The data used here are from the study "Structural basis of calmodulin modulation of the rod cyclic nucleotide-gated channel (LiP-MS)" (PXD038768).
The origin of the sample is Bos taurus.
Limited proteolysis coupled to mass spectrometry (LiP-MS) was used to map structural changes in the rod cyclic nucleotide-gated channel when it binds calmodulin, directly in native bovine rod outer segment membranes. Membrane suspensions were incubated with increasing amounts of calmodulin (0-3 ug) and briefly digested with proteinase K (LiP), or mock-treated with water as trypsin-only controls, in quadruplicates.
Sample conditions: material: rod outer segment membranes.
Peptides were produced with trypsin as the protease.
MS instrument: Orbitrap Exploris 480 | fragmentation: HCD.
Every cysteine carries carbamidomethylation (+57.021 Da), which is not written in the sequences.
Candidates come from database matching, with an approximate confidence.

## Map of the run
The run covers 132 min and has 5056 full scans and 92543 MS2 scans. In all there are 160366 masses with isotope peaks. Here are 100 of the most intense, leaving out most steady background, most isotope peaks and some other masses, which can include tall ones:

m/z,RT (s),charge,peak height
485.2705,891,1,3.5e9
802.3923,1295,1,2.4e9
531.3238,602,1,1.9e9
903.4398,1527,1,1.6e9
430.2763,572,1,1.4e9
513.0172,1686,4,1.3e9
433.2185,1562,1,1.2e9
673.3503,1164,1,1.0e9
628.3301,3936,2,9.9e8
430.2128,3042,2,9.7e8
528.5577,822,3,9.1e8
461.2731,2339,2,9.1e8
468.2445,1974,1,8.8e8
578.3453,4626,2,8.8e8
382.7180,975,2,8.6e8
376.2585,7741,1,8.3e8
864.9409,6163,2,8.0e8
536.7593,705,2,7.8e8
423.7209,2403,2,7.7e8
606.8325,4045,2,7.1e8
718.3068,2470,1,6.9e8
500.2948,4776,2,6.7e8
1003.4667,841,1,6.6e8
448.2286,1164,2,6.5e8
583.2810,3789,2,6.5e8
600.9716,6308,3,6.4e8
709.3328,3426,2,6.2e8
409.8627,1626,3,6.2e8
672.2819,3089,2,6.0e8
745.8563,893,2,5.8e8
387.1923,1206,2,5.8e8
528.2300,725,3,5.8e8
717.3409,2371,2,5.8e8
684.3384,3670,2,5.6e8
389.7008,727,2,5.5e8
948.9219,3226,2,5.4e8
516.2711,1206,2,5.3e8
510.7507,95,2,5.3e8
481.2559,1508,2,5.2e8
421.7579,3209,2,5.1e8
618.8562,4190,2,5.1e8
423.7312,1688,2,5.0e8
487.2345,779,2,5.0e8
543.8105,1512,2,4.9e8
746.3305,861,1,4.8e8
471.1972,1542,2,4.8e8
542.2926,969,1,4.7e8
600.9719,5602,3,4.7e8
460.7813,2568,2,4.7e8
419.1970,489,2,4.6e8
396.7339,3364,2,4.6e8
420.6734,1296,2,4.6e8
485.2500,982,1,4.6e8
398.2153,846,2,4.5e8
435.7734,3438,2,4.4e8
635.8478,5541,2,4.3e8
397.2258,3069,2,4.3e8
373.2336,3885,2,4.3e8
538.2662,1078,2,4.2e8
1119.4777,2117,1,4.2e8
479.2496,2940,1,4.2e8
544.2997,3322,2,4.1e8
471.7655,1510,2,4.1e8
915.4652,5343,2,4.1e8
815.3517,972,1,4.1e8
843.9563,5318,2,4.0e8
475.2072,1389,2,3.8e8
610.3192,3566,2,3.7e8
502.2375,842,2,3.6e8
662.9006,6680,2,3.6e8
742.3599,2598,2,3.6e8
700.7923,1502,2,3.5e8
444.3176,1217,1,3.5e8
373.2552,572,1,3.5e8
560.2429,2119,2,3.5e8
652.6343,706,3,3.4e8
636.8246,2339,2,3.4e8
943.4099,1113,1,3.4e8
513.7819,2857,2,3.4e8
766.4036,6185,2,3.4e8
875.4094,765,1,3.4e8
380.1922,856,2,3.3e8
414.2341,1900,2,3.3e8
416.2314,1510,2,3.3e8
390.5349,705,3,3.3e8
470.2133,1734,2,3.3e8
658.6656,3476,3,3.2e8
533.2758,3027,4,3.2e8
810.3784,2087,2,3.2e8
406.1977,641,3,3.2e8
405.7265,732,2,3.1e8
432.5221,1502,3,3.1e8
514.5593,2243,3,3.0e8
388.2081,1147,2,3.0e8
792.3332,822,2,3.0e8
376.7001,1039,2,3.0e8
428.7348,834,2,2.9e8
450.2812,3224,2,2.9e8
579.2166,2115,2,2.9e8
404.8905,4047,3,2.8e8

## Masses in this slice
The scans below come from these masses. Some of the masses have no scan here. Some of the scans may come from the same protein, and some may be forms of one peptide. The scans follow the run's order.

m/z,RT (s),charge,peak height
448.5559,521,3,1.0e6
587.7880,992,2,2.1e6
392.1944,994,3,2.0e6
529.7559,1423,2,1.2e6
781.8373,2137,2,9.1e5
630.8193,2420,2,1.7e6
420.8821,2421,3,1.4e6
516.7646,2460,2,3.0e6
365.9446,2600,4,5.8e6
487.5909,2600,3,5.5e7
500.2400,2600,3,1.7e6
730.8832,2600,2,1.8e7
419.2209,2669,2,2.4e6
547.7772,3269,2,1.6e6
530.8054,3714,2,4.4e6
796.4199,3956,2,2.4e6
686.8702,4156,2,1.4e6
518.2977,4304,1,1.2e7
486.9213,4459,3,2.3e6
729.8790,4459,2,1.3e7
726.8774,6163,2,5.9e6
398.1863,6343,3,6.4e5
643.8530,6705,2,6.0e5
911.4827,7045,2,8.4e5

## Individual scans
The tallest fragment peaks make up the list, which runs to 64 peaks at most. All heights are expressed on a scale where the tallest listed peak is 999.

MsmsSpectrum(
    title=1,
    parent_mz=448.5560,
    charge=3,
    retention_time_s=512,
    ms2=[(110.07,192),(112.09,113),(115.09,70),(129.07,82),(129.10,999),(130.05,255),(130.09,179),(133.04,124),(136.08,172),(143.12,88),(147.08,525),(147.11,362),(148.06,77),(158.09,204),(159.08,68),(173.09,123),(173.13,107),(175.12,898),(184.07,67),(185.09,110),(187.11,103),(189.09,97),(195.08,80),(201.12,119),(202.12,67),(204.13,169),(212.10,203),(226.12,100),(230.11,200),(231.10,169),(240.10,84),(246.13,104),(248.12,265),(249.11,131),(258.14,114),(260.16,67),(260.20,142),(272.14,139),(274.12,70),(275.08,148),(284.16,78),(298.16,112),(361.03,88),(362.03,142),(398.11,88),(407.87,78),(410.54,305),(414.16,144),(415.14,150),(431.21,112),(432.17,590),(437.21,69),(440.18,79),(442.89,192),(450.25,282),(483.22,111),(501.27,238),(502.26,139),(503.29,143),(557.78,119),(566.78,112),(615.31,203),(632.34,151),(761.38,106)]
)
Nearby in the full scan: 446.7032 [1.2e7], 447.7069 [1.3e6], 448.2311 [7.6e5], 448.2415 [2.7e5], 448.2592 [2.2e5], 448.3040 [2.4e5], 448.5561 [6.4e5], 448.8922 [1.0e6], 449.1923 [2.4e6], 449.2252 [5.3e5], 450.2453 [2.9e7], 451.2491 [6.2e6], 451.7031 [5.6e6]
Best candidate: NPENKEEAERK (secure, 99%)
From: DnaJ homolog subfamily B member 6 (DNAJB6, Q0III6)
Fragment annotation: 147.11 is y1, 503.29 is y4, 632.34 is y5, 761.38 is y6, 502.26 is y8++, 566.78 is y9++, 615.31 is y10++, 410.54 is y10+++, 212.10 is b2, 129.10 is y1-H2O, 130.09 is y1-NH3, 557.78 is y9-H2O++, 195.08 is b2-NH3, 112.09 is Imm-R-NH3

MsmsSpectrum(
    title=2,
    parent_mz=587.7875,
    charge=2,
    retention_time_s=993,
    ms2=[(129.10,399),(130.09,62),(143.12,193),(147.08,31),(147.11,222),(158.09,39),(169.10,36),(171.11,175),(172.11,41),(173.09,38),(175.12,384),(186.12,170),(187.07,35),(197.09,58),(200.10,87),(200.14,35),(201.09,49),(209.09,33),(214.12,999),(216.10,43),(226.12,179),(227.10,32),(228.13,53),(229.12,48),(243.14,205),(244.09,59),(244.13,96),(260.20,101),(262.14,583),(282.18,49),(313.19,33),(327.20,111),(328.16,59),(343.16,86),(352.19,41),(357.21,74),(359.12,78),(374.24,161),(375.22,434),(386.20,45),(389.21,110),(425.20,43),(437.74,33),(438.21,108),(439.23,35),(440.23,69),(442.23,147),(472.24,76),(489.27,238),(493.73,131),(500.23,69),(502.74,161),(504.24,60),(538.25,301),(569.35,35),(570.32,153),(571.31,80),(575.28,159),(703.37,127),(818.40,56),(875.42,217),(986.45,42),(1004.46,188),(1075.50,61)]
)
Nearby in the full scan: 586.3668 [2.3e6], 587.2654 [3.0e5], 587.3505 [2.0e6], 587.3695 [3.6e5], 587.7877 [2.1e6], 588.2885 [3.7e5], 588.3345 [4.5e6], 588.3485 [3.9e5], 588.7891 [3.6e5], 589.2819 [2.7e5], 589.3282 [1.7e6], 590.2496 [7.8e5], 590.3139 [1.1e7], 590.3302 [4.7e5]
Best candidate: VAEGDKADVDR (secure, 99%)
From: Aldehyde dehydrogenase, mitochondrial (ALDH2, P20000)
Fragment annotation: 175.12 is y1, 389.21 is y3, 504.24 is y4, 575.28 is y5, 703.37 is y6, 352.19 is y6++, 818.40 is y7, 875.42 is y8, 438.21 is y8++, 1004.46 is y9, 502.74 is y9++, 1075.50 is y10, 538.25 is y10++, 171.11 is b2, 158.09 is y1-NH3, 986.45 is y9-H2O, 493.73 is y9-H2O++, 143.12 is a2

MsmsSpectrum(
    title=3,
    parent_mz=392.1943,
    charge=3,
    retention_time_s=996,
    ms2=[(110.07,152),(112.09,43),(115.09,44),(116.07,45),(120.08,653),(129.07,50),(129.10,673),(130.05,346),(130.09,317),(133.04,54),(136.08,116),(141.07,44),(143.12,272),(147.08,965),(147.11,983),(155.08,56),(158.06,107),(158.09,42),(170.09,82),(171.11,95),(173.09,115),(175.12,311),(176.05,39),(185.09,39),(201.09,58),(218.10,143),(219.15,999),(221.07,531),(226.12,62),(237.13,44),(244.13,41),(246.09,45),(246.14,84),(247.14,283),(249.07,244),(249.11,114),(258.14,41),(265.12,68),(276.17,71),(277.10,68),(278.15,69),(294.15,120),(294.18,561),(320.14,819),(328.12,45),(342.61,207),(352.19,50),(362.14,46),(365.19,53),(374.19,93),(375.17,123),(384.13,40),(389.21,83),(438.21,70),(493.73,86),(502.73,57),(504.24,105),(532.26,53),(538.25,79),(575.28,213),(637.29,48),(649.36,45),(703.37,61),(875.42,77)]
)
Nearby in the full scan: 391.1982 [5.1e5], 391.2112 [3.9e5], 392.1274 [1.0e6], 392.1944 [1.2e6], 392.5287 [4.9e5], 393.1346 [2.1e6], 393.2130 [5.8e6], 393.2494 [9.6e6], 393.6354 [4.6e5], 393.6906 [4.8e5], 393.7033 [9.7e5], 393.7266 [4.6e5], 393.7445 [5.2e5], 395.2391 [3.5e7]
Same neutral mass as scan 2, in a different charge state and at about the same time. The peaks in common include scan 2's y4, y5, y6, y6++, y8, y8++, y9++ and y10++.
Best candidate: VAEGDKADVDR (probable, 90%)
From: Aldehyde dehydrogenase, mitochondrial (ALDH2, P20000)
Fragment annotation: 175.12 is y1, 389.21 is y3, 504.24 is y4, 575.28 is y5, 703.37 is y6, 352.19 is y6++, 875.42 is y8, 438.21 is y8++, 502.73 is y9++, 538.25 is y10++, 171.11 is b2, 158.09 is y1-NH3, 493.73 is y9-H2O++, 143.12 is a2, 112.09 is Imm-R-NH3

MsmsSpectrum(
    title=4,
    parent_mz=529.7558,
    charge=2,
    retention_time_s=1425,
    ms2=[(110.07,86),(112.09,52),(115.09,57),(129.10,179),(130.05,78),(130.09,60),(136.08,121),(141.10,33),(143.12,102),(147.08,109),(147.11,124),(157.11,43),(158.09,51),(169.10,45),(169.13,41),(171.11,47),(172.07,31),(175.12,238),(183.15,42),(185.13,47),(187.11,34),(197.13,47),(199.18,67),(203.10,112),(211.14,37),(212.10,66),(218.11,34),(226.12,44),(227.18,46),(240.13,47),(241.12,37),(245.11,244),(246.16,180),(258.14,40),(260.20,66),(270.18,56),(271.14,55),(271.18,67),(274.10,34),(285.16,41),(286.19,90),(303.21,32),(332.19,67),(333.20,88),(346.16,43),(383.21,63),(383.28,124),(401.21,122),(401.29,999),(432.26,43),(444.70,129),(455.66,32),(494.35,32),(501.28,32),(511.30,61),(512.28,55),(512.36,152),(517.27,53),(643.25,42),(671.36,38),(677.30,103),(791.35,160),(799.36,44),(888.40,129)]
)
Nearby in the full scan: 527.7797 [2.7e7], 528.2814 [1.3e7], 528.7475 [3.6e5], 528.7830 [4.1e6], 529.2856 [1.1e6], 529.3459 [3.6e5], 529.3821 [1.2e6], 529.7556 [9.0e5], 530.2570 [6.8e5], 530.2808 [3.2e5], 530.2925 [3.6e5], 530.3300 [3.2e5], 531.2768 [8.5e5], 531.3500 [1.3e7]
Best candidate: VAPNCGVDAR (secure, 99%)
From: Protein kinase C epsilon type (PRKCE, F1MDC9)
Fragment annotation: 175.12 is y1, 246.16 is y2, 517.27 is y5, 677.30 is y6, 791.35 is y7, 888.40 is y8, 444.70 is y8++, 171.11 is b2, 157.11 is y1-H2O, 158.09 is y1-NH3, 143.12 is a2, 643.25 is int PNCGVD, 112.09 is Imm-R-NH3

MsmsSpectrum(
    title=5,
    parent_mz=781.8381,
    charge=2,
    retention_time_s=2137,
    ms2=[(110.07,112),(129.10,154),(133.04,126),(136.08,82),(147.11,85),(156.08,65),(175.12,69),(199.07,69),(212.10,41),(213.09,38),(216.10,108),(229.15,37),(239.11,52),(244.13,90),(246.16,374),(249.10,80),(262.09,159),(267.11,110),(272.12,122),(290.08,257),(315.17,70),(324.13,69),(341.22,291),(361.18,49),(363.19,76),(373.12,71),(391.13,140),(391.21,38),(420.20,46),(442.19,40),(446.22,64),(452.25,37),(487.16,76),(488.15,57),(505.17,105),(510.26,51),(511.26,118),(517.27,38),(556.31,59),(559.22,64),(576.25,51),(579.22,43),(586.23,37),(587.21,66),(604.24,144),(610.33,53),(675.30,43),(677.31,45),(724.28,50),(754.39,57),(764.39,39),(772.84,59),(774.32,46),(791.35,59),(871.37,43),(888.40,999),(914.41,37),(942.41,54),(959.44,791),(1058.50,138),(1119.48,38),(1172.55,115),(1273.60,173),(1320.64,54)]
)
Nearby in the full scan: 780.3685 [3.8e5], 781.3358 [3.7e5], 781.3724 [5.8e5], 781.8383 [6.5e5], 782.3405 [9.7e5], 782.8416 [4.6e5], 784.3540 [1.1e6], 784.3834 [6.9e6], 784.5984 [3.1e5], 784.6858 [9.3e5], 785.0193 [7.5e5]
Relative to scan 4, the neutral mass is about 504.16 Da heavier. Recurring here: that scan's y1, y2, y5, y6, y7 and y8.
Best candidate: CETNVAPNCGVDAR (secure, 99%)
From: Protein kinase C epsilon type (PRKCE, F1MDC9)
Fragment annotation: 175.12 is y1, 246.16 is y2, 361.18 is y3, 517.27 is y5, 677.31 is y6, 791.35 is y7, 888.40 is y8, 959.44 is y9, 1058.50 is y10, 1172.55 is y11, 1273.60 is y12, 290.08 is b2, 391.13 is b3, 505.17 is b4, 604.24 is b5, 774.32 is y7-NH3, 871.37 is y8-NH3, 942.41 is y9-NH3, 373.12 is b3-H2O, 487.16 is b4-H2O, 488.15 is b4-NH3, 586.23 is b5-H2O, 587.21 is b5-NH3, 133.04 is a1, 262.09 is a2, 576.25 is a5, 772.84 is precursor-H2O++, 212.10 is int PN, 216.10 is int TN, 272.12 is int GVD, 315.17 is int TNV

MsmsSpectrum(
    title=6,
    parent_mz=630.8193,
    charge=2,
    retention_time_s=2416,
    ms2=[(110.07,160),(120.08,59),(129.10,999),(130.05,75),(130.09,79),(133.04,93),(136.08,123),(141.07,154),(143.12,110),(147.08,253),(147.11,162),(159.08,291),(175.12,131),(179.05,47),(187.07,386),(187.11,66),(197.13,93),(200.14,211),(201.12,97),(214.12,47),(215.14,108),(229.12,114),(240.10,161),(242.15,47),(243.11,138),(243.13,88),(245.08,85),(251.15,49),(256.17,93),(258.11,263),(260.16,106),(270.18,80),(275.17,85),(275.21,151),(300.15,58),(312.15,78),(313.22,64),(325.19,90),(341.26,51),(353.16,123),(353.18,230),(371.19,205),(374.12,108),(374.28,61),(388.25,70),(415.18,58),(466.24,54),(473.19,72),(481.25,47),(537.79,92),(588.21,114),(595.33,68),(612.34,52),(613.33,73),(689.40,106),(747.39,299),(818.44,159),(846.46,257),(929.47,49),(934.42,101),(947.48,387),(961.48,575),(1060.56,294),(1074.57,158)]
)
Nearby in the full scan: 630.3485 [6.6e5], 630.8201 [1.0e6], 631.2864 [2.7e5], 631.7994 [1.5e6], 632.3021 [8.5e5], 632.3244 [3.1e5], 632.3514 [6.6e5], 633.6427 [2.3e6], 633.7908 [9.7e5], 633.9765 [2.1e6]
Best candidate: EGINSEEILEK (probable, 85%)
From: Serine/threonine kinase 31 (STK31, A0AAA9TTV1)
Fragment annotation: 147.11 is y1, 961.48 is y8, 481.25 is y8++, 1074.57 is y9, 537.79 is y9++, 187.07 is b2, 300.15 is b3, 129.10 is y1-H2O, 130.09 is y1-NH3, 159.08 is a2

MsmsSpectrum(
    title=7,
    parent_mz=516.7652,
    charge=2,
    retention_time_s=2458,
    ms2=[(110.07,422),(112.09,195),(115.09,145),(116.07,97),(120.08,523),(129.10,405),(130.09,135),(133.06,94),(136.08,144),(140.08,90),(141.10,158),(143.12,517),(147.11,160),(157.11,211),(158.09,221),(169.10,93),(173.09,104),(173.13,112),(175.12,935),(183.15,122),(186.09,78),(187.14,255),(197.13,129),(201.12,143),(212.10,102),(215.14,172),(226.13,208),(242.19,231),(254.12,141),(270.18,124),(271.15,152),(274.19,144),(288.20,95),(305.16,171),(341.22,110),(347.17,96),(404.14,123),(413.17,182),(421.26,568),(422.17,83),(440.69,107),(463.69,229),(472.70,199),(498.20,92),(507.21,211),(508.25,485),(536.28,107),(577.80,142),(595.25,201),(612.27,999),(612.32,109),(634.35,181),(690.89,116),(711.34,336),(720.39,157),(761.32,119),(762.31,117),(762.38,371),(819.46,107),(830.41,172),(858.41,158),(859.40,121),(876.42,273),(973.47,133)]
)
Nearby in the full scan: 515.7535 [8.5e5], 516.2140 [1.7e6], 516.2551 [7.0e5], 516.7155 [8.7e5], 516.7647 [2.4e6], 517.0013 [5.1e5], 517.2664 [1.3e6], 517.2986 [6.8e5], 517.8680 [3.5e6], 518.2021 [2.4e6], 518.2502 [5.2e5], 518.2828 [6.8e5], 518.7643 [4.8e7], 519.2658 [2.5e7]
Best candidate: RNPEDVFR (secure, 99%)
From: DnaJ homolog subfamily B member 6 (DNAJB6, Q0III6)
Fragment annotation: 175.12 is y1, 421.26 is y3, 536.28 is y4, 762.38 is y6, 876.42 is y7, 271.15 is b2, 612.27 is b5, 711.34 is b6, 858.41 is b7, 157.11 is y1-H2O, 158.09 is y1-NH3, 305.16 is y2-NH3, 859.40 is y7-NH3, 254.12 is b2-NH3, 595.25 is b5-NH3, 347.17 is b6-H2O++, 830.41 is a7, 508.25 is precursor-NH3++, 212.10 is int NP, 112.09 is Imm-R-NH3, 120.08 is Imm-F

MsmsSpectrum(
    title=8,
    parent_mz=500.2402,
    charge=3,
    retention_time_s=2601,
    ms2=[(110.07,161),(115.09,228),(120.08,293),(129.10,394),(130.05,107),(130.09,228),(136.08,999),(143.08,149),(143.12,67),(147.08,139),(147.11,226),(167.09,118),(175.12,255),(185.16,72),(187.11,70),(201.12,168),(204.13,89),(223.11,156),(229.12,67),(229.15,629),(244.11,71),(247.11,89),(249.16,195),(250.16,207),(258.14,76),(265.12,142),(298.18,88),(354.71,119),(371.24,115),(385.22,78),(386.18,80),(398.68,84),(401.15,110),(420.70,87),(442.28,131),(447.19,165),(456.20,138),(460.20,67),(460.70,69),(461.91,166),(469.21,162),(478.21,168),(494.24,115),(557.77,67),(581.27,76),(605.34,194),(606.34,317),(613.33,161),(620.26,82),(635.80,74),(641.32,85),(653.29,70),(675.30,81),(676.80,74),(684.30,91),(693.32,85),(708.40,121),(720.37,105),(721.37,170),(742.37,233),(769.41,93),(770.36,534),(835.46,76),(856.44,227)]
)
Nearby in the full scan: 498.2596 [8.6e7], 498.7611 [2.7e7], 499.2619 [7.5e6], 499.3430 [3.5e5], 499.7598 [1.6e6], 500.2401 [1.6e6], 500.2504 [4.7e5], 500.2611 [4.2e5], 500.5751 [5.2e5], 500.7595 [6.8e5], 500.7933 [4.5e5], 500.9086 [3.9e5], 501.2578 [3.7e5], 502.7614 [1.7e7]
Best candidate: LDLRDDKDTIEK with a calcium ion in place of two protons (+37.947 Da) (unlocalised) (favoured, 75%)
From: Ras-related C3 botulinum toxin substrate 1 (RAC1, P62998) (or a close relative), if the peptide is right
Fragment annotation: 147.11 is y1, 386.18 is y6++, 635.80 is y10++, 693.32 is y11++, 229.12 is b2, 613.33 is b5, 676.80 is b11++, 129.10 is y1-H2O, 130.09 is y1-NH3, 258.14 is y2-H2O, 684.30 is y11-H2O++, 201.12 is a2, 494.24 is precursor-H2O+++

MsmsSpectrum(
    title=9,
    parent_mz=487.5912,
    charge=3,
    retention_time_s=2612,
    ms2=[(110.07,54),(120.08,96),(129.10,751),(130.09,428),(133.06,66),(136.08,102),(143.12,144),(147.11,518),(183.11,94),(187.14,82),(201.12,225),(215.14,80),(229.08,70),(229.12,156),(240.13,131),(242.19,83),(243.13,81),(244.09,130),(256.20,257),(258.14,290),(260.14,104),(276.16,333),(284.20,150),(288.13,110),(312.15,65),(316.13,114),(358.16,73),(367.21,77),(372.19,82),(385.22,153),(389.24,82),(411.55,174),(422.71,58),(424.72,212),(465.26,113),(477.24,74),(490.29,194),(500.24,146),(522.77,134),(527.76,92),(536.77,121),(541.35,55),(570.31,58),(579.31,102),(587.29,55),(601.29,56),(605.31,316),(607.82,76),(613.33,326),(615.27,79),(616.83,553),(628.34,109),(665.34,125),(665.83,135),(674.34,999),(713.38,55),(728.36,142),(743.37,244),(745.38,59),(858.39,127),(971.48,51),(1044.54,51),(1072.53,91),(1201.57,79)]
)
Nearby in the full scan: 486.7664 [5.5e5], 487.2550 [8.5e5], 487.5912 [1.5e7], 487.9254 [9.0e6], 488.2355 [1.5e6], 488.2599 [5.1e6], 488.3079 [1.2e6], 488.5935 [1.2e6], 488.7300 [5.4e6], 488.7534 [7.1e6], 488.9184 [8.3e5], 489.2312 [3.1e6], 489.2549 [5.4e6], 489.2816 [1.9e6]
Best candidate: LDLRDDKDTIEK (secure, 99%)
From: Ras-related C3 botulinum toxin substrate 1 (RAC1, P62998) (or a close relative)
Fragment annotation: 147.11 is y1, 276.16 is y2, 389.24 is y3, 490.29 is y4, 605.31 is y5, 367.21 is y6++, 424.72 is y7++, 616.83 is y10++, 411.55 is y10+++, 674.34 is y11++, 229.12 is b2, 613.33 is b5, 728.36 is b6, 971.48 is b8, 1072.53 is b9, 536.77 is b9++, 129.10 is y1-H2O, 130.09 is y1-NH3, 258.14 is y2-H2O, 607.82 is y10-H2O++, 665.34 is y11-H2O++, 665.83 is y11-NH3++, 477.24 is b8-H2O++, 527.76 is b9-H2O++, 201.12 is a2, 1044.54 is a9, 187.14 is int TI-CO, 215.14 is int TI, 243.13 is int IE, 385.22 is int DLR, 500.24 is int DLRD

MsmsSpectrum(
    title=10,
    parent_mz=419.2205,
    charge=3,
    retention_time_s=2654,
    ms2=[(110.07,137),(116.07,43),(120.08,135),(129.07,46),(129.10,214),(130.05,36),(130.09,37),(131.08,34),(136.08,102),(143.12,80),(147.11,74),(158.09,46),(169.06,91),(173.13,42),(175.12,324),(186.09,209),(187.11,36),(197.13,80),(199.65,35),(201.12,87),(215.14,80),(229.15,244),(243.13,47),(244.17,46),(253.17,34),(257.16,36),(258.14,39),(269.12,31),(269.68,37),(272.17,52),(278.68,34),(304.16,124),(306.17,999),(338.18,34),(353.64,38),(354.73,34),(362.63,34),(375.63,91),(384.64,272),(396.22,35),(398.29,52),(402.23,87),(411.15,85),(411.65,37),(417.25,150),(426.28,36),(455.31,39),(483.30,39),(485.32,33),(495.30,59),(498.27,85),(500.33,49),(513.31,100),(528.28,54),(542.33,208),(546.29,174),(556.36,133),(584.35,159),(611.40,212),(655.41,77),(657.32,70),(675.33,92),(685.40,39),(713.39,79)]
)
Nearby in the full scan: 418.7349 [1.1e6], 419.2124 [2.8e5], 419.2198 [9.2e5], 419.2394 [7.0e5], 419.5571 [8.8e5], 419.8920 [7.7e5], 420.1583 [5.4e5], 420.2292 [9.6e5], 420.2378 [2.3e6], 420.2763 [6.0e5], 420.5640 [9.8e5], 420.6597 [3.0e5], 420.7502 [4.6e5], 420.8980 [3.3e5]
Best candidate: none found

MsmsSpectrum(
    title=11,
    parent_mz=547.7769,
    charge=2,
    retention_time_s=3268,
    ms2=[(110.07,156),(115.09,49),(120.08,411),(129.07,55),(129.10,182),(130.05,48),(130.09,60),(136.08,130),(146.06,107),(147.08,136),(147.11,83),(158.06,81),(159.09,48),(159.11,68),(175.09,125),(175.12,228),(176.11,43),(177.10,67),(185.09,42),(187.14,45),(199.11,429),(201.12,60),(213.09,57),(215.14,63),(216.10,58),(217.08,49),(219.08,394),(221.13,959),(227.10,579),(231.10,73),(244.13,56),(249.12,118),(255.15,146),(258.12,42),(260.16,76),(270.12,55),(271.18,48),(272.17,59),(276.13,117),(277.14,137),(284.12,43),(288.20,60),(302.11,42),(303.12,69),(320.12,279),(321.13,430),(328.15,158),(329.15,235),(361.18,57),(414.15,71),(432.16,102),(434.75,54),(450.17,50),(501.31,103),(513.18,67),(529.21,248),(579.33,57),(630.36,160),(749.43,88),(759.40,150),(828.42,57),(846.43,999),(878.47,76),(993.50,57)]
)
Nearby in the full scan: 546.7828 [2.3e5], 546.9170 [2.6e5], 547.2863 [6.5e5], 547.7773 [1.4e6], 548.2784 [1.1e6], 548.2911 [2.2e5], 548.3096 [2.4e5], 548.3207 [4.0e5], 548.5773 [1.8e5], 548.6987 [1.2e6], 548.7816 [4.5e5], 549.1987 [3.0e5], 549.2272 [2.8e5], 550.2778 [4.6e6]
Best candidate: TFSEENVIR (secure, 99%)
From: Thioredoxin-related transmembrane protein 2 (TMX2, Q2TBU2)
Fragment annotation: 175.12 is y1, 288.20 is y2, 501.31 is y4, 630.36 is y5, 759.40 is y6, 846.43 is y7, 993.50 is y8, 249.12 is b2, 271.18 is y2-NH3, 828.42 is y7-H2O, 221.13 is a2, 120.08 is Imm-F

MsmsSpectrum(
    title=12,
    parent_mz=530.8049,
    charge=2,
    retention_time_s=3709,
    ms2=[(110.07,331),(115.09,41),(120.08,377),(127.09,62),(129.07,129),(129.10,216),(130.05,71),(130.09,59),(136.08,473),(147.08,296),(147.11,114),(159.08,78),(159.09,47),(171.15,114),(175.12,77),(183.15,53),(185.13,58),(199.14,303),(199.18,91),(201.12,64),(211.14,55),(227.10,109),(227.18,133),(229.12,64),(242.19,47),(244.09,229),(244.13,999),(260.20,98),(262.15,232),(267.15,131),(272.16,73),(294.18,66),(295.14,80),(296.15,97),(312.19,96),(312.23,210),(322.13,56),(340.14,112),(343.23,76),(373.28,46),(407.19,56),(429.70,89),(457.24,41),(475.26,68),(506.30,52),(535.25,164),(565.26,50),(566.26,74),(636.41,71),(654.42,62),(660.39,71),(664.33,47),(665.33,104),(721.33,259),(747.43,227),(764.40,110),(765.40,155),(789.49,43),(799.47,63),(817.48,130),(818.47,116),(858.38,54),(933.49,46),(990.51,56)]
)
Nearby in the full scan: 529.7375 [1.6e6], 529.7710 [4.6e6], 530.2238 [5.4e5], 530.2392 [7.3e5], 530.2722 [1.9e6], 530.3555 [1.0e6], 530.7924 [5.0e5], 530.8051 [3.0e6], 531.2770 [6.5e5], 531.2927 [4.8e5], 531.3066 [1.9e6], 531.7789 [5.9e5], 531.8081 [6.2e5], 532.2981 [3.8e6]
Best candidate: KLTPITYPQ (secure, 99%)
From: Ras-related C3 botulinum toxin substrate 1 (RAC1, P62998)
Fragment annotation: 147.08 is y1, 244.13 is y2, 407.19 is y3, 242.19 is b2, 343.23 is b3, 654.42 is b6, 817.48 is b7, 129.07 is y1-H2O, 130.05 is y1-NH3, 227.10 is y2-NH3, 636.41 is b6-H2O, 799.47 is b7-H2O, 789.49 is a7, 294.18 is int LTP-H2O, 312.19 is int LTP, 475.26 is int PITY, 136.08 is Imm-Y

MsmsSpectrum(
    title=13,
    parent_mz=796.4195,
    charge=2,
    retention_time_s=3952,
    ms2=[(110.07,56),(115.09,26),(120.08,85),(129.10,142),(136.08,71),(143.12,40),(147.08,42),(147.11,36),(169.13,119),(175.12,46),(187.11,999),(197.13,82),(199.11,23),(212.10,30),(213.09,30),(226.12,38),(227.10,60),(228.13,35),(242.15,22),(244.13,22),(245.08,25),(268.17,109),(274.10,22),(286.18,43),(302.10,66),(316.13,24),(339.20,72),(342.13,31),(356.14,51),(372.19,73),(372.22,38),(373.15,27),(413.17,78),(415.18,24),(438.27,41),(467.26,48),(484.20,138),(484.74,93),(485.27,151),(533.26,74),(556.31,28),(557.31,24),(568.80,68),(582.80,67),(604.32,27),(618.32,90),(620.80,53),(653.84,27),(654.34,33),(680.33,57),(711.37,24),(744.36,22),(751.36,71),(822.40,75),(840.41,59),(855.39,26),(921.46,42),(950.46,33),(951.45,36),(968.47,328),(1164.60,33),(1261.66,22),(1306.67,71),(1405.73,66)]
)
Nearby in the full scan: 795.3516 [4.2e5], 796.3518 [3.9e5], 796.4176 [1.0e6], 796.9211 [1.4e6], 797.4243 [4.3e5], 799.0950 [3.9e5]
Best candidate: AGDKIPEEQPVAAVPA (secure, 99%)
From: Thioredoxin-related transmembrane protein 2 (TMX2, Q2TBU2)
Fragment annotation: 187.11 is y2, 286.18 is y3, 372.19 is b4, 485.27 is b5, 711.37 is b7, 840.41 is b8, 968.47 is b9, 484.74 is b9++, 533.26 is b10++, 1164.60 is b11, 582.80 is b11++, 618.32 is b12++, 1306.67 is b13, 653.84 is b13++, 1405.73 is b14, 268.17 is y3-H2O, 339.20 is y4-H2O, 467.26 is b5-H2O, 822.40 is b8-H2O, 950.46 is b9-H2O, 951.45 is b9-NH3, 169.13 is int PV-CO, 197.13 is int PV, 199.11 is int PE-CO, 226.12 is int QP, 227.10 is int PE, 242.15 is int VAA, 244.13 is int DK, 356.14 is int PEE, 438.27 is int PVAAV, 484.20 is int PEEQ, 680.33 is int PEEQPV, 654.34 is b13++ 13C

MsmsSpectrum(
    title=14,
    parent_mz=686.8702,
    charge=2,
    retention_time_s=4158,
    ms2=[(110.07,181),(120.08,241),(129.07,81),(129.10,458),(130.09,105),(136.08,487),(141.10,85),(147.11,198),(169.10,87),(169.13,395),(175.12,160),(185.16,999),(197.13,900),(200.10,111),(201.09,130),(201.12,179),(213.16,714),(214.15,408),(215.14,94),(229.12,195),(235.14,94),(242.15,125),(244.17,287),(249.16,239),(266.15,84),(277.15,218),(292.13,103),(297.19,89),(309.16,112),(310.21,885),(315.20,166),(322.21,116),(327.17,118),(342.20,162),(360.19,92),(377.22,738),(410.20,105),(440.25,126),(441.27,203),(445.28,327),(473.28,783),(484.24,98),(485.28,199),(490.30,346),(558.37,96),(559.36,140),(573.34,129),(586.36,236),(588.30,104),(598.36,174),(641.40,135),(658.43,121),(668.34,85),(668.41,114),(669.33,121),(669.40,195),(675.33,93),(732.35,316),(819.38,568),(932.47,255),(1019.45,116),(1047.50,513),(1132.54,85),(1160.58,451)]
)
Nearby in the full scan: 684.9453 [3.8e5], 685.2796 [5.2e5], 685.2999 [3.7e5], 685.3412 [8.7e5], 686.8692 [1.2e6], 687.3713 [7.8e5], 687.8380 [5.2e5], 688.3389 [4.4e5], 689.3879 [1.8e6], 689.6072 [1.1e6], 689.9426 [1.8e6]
Best candidate: VIIDLSGSSGEAPK (secure, 99%)
From: Protein kinase C epsilon type (PRKCE, F1MDC9)
Fragment annotation: 147.11 is y1, 244.17 is y2, 315.20 is y3, 588.30 is y6, 675.33 is y7, 732.35 is y8, 819.38 is y9, 932.47 is y10, 1047.50 is y11, 1160.58 is y12, 213.16 is b2, 441.27 is b4, 129.10 is y1-H2O, 130.09 is y1-NH3, 297.19 is y3-H2O, 484.24 is y5-NH3, 185.16 is a2, 342.20 is int IID

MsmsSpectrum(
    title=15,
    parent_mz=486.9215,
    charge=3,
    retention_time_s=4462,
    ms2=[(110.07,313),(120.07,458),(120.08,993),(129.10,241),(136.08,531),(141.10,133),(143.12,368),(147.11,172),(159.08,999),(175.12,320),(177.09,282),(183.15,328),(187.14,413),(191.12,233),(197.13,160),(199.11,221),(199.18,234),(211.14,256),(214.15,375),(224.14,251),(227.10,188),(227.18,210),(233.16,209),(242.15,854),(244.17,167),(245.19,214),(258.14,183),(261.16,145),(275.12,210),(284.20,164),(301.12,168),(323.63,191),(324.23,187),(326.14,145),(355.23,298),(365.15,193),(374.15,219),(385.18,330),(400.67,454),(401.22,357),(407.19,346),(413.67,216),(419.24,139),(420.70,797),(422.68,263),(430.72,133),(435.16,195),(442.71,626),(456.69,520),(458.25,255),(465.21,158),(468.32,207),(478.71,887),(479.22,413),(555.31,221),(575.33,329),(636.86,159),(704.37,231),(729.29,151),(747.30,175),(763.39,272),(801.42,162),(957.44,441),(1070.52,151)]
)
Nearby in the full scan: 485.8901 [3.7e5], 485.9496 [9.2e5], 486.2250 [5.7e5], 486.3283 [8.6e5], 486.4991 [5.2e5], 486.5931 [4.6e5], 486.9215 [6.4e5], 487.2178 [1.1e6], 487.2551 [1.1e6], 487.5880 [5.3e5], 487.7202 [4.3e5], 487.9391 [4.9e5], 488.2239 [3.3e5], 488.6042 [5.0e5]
Best candidate: HHCPNTPIILVGT (secure, 99%)
From: Ras-related C3 botulinum toxin substrate 1 (RAC1, P62998)
Fragment annotation: 120.07 is y1, 177.09 is y2, 275.12 is b2, 435.16 is b3, 323.63 is b5++, 747.30 is b6, 374.15 is b6++, 422.68 is b7++, 957.44 is b8, 479.22 is b8++, 1070.52 is b9, 159.08 is y2-H2O, 258.14 is y3-H2O, 729.29 is b6-H2O, 365.15 is b6-H2O++, 413.67 is b7-H2O++, 324.23 is int PII, 110.07 is Imm-H

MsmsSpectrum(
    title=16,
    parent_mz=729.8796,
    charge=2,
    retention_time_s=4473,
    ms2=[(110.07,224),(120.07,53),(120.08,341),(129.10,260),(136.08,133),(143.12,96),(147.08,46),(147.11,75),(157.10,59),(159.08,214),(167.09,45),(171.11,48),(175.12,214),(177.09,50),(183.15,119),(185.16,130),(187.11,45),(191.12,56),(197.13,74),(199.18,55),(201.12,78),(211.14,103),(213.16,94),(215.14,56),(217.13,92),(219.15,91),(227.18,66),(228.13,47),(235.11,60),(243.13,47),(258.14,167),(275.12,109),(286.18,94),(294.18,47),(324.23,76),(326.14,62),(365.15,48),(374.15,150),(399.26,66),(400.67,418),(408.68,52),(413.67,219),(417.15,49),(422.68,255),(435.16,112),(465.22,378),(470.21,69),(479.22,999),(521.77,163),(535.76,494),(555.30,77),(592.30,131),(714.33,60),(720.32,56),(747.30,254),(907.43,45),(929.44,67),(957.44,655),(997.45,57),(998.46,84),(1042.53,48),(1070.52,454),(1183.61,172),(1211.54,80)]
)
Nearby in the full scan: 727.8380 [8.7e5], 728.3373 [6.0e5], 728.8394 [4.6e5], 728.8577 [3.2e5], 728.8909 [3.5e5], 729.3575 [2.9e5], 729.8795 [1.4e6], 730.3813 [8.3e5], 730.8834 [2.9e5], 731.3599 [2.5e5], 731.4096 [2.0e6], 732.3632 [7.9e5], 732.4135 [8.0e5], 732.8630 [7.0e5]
Same neutral mass as scan 15, at another charge and at about the same time. The peaks in common include that scan's b6, b6++, b7++, b8, b8++, b9, y1 and y2.
Best candidate: HHCPNTPIILVGT (secure, 99%)
From: Ras-related C3 botulinum toxin substrate 1 (RAC1, P62998)
Fragment annotation: 120.07 is y1, 177.09 is y2, 275.12 is b2, 435.16 is b3, 747.30 is b6, 374.15 is b6++, 422.68 is b7++, 957.44 is b8, 479.22 is b8++, 1070.52 is b9, 535.76 is b9++, 1183.61 is b10, 592.30 is b10++, 159.08 is y2-H2O, 258.14 is y3-H2O, 417.15 is b3-H2O, 365.15 is b6-H2O++, 413.67 is b7-H2O++, 470.21 is b8-H2O++, 929.44 is a8, 1042.53 is a9, 129.10 is int VG-CO, 157.10 is int VG, 183.15 is int PI-CO, 185.16 is int LV-CO, 199.18 is int II-CO, 211.14 is int PI, 213.16 is int LV, 227.18 is int II, 324.23 is int PII, 110.07 is Imm-H

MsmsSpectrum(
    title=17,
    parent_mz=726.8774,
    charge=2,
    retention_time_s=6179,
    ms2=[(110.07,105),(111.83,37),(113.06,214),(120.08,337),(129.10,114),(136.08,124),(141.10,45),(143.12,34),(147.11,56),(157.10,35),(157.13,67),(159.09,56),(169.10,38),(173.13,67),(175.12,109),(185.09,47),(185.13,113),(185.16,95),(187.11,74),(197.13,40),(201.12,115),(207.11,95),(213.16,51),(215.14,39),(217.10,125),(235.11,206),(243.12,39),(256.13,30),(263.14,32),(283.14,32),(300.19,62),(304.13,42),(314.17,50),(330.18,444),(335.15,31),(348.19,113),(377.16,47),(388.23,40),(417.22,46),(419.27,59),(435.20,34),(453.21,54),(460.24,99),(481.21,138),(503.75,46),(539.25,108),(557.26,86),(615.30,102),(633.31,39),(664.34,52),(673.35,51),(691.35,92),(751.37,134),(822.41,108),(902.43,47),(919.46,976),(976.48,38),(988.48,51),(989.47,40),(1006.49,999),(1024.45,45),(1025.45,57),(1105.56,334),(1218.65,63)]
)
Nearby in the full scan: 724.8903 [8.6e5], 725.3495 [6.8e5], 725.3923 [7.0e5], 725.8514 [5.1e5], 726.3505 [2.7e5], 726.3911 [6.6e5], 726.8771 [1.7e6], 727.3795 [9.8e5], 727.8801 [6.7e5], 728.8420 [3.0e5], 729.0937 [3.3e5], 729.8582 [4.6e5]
Best candidate: FSLVSPASFENVR (secure, 99%)
From: Ras-related C3 botulinum toxin substrate 1 (RAC1, P62998)
Fragment annotation: 175.12 is y1, 388.23 is y3, 664.34 is y5, 751.37 is y6, 822.41 is y7, 919.46 is y8, 460.24 is y8++, 1006.49 is y9, 503.75 is y9++, 1105.56 is y10, 1218.65 is y11, 235.11 is b2, 348.19 is b3, 902.43 is y8-NH3, 988.48 is y9-H2O, 989.47 is y9-NH3, 217.10 is b2-H2O, 330.18 is b3-H2O, 207.11 is a2, 141.10 is int PA-CO, 157.10 is int SP-CO, 169.10 is int PA, 173.13 is int SL-CO, 185.09 is int SP, 185.16 is int LV-CO, 187.11 is int VS, 201.12 is int SL, 213.16 is int LV, 256.13 is int SPA, 300.19 is int SLV, 120.08 is Imm-F

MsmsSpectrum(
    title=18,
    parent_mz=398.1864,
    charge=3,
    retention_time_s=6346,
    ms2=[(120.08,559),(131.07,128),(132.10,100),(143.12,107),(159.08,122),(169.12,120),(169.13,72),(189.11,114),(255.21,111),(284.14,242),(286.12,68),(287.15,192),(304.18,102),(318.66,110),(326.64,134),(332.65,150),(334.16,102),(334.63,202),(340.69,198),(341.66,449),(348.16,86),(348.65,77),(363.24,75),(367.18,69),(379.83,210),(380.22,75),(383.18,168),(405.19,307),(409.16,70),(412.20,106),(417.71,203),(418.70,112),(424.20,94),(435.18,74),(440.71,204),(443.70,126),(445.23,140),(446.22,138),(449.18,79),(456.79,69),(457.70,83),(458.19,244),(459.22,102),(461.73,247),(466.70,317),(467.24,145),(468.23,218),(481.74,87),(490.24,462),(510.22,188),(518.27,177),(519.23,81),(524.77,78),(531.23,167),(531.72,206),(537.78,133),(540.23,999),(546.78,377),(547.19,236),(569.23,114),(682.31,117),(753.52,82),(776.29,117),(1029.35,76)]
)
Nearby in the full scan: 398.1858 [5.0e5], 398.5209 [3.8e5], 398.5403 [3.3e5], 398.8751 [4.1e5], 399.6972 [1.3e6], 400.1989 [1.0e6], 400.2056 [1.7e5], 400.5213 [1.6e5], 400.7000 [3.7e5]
Best candidate: no peptide assigned

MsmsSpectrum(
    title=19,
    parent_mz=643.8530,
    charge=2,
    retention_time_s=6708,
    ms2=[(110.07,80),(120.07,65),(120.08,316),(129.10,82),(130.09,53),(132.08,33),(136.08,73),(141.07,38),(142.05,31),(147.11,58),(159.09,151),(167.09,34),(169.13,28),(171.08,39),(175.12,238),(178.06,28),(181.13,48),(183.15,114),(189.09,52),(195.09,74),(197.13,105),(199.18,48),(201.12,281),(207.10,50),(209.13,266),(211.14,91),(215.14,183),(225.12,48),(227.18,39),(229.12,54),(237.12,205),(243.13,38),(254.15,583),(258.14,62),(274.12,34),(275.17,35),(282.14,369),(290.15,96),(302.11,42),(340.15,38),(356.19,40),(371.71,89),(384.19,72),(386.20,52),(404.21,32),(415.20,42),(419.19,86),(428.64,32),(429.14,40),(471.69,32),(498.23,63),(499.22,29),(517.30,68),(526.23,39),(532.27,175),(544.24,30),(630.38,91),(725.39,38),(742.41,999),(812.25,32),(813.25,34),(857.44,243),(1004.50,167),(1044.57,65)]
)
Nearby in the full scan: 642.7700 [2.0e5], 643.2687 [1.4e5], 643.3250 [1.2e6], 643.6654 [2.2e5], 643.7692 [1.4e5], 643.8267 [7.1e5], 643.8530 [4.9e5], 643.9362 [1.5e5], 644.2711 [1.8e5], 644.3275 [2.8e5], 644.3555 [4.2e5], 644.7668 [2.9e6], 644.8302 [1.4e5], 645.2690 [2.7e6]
Best candidate: EIDWLLLEQK (secure, 99%)
From: Protein kinase C epsilon type (PRKCE, F1MDC9)
Fragment annotation: 147.11 is y1, 275.17 is y2, 404.21 is y3, 517.30 is y4, 630.38 is y5, 1044.57 is y8, 243.13 is b2, 544.24 is b4, 129.10 is y1-H2O, 130.09 is y1-NH3, 258.14 is y2-NH3, 386.20 is y3-H2O, 225.12 is b2-H2O, 340.15 is b3-H2O, 526.23 is b4-H2O, 215.14 is a2, 159.09 is Imm-W

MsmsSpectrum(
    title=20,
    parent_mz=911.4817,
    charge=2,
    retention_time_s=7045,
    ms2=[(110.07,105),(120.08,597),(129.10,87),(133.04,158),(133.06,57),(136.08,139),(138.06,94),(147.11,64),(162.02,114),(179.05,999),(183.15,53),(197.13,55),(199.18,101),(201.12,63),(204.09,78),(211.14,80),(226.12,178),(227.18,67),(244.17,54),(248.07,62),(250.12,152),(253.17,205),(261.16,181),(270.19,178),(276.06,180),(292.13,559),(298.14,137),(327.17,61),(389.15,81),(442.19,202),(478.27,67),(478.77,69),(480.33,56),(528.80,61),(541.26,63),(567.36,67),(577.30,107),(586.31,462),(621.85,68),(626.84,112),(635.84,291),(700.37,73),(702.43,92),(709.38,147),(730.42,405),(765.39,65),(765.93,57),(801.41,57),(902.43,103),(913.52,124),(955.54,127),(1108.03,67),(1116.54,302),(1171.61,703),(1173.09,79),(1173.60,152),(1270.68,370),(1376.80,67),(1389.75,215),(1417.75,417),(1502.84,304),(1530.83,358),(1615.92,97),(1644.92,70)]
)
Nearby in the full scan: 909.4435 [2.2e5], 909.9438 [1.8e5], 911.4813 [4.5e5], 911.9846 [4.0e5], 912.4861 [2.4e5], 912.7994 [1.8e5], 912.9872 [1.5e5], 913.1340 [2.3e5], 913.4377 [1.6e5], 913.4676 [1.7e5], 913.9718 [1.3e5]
Best candidate: LRPLSYPQTDVFLIC (secure, 99%)
From: Ras-related C3 botulinum toxin substrate 1 (RAC1, P62998) (or a close relative)
Fragment annotation: 179.05 is y1, 292.13 is y2, 270.19 is b2, 480.33 is b4, 567.36 is b5, 730.42 is b6, 955.54 is b8, 478.27 is b8++, 528.80 is b9++, 1171.61 is b10, 586.31 is b10++, 1270.68 is b11, 635.84 is b11++, 1417.75 is b12, 709.38 is b12++, 1530.83 is b13, 765.93 is b13++, 253.17 is b2-NH3, 577.30 is b10-H2O++, 626.84 is b11-H2O++, 700.37 is b12-H2O++, 702.43 is a6, 1389.75 is a12, 1502.84 is a13, 183.15 is int PL-CO, 199.18 is int LI-CO, 201.12 is int LS, 211.14 is int PL, 226.12 is int PQ, 227.18 is int LI, 261.16 is int FL, 327.17 is int PQT, 442.19 is int PQTD, 541.26 is int PQTDV, 120.08 is Imm-F, 133.04 is Imm-C(cam), 136.08 is Imm-Y, 478.77 is b8++ 13C

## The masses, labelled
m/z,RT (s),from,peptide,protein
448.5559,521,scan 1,NPENKEEAERK,DNAJB6
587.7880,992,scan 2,VAEGDKADVDR,ALDH2
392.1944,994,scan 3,VAEGDKADVDR,ALDH2
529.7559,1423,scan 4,VAPNCGVDAR,PRKCE
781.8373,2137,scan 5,CETNVAPNCGVDAR,PRKCE
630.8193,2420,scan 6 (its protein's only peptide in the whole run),EGINSEEILEK,STK31 (rests on one peptide)
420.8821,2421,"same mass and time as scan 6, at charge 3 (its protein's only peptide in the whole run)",EGINSEEILEK,STK31 (rests on one peptide)
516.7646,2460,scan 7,RNPEDVFR,DNAJB6
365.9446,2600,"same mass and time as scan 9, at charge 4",LDLRDDKDTIEK,RAC1 (or a close relative)
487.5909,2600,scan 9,LDLRDDKDTIEK,RAC1 (or a close relative)
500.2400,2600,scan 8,LDLRDDKDTIEK with a calcium ion in place of two protons (+37.947 Da) (unlocalised) (uncertain),"RAC1 (or a close relative), if the peptide is right"
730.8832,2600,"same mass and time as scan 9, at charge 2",LDLRDDKDTIEK,RAC1 (or a close relative)
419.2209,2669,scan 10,unlabelled,-
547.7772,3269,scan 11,TFSEENVIR,TMX2
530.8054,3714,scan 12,KLTPITYPQ,RAC1
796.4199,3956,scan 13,AGDKIPEEQPVAAVPA,TMX2
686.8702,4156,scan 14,VIIDLSGSSGEAPK,PRKCE
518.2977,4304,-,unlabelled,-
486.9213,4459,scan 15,HHCPNTPIILVGT,RAC1
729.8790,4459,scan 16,HHCPNTPIILVGT,RAC1
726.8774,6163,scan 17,FSLVSPASFENVR,RAC1
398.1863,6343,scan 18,unlabelled,-
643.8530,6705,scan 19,EIDWLLLEQK,PRKCE
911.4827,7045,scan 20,LRPLSYPQTDVFLIC,RAC1 (or a close relative)

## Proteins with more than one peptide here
- Scans 1 and 7: 2 peptides of DnaJ homolog subfamily B member 6 (DNAJB6, Q0III6). These scans cover residues 35-45 and 94-101 of its 242 residues.
- Scans 4, 5, 14 and 19: 4 peptides of Protein kinase C epsilon type (PRKCE, F1MDC9). These scans cover residues 127-140, 284-297 and 670-679 of its 737 residues.
- Scans 9, 12, 15, 16, 17 and 20: 5 peptides of Ras-related C3 botulinum toxin substrate 1 (RAC1, P62998). These scans cover residues 67-94, 103-115, 117-128 and 133-141 of its 192 residues. 2 of the peptides could also come from a close relative. Scan 8 may belong here too.
- Scans 11 and 13: 2 peptides of Thioredoxin-related transmembrane protein 2 (TMX2, Q2TBU2). These scans cover residues 245-253 and 270-285 of its 296 residues.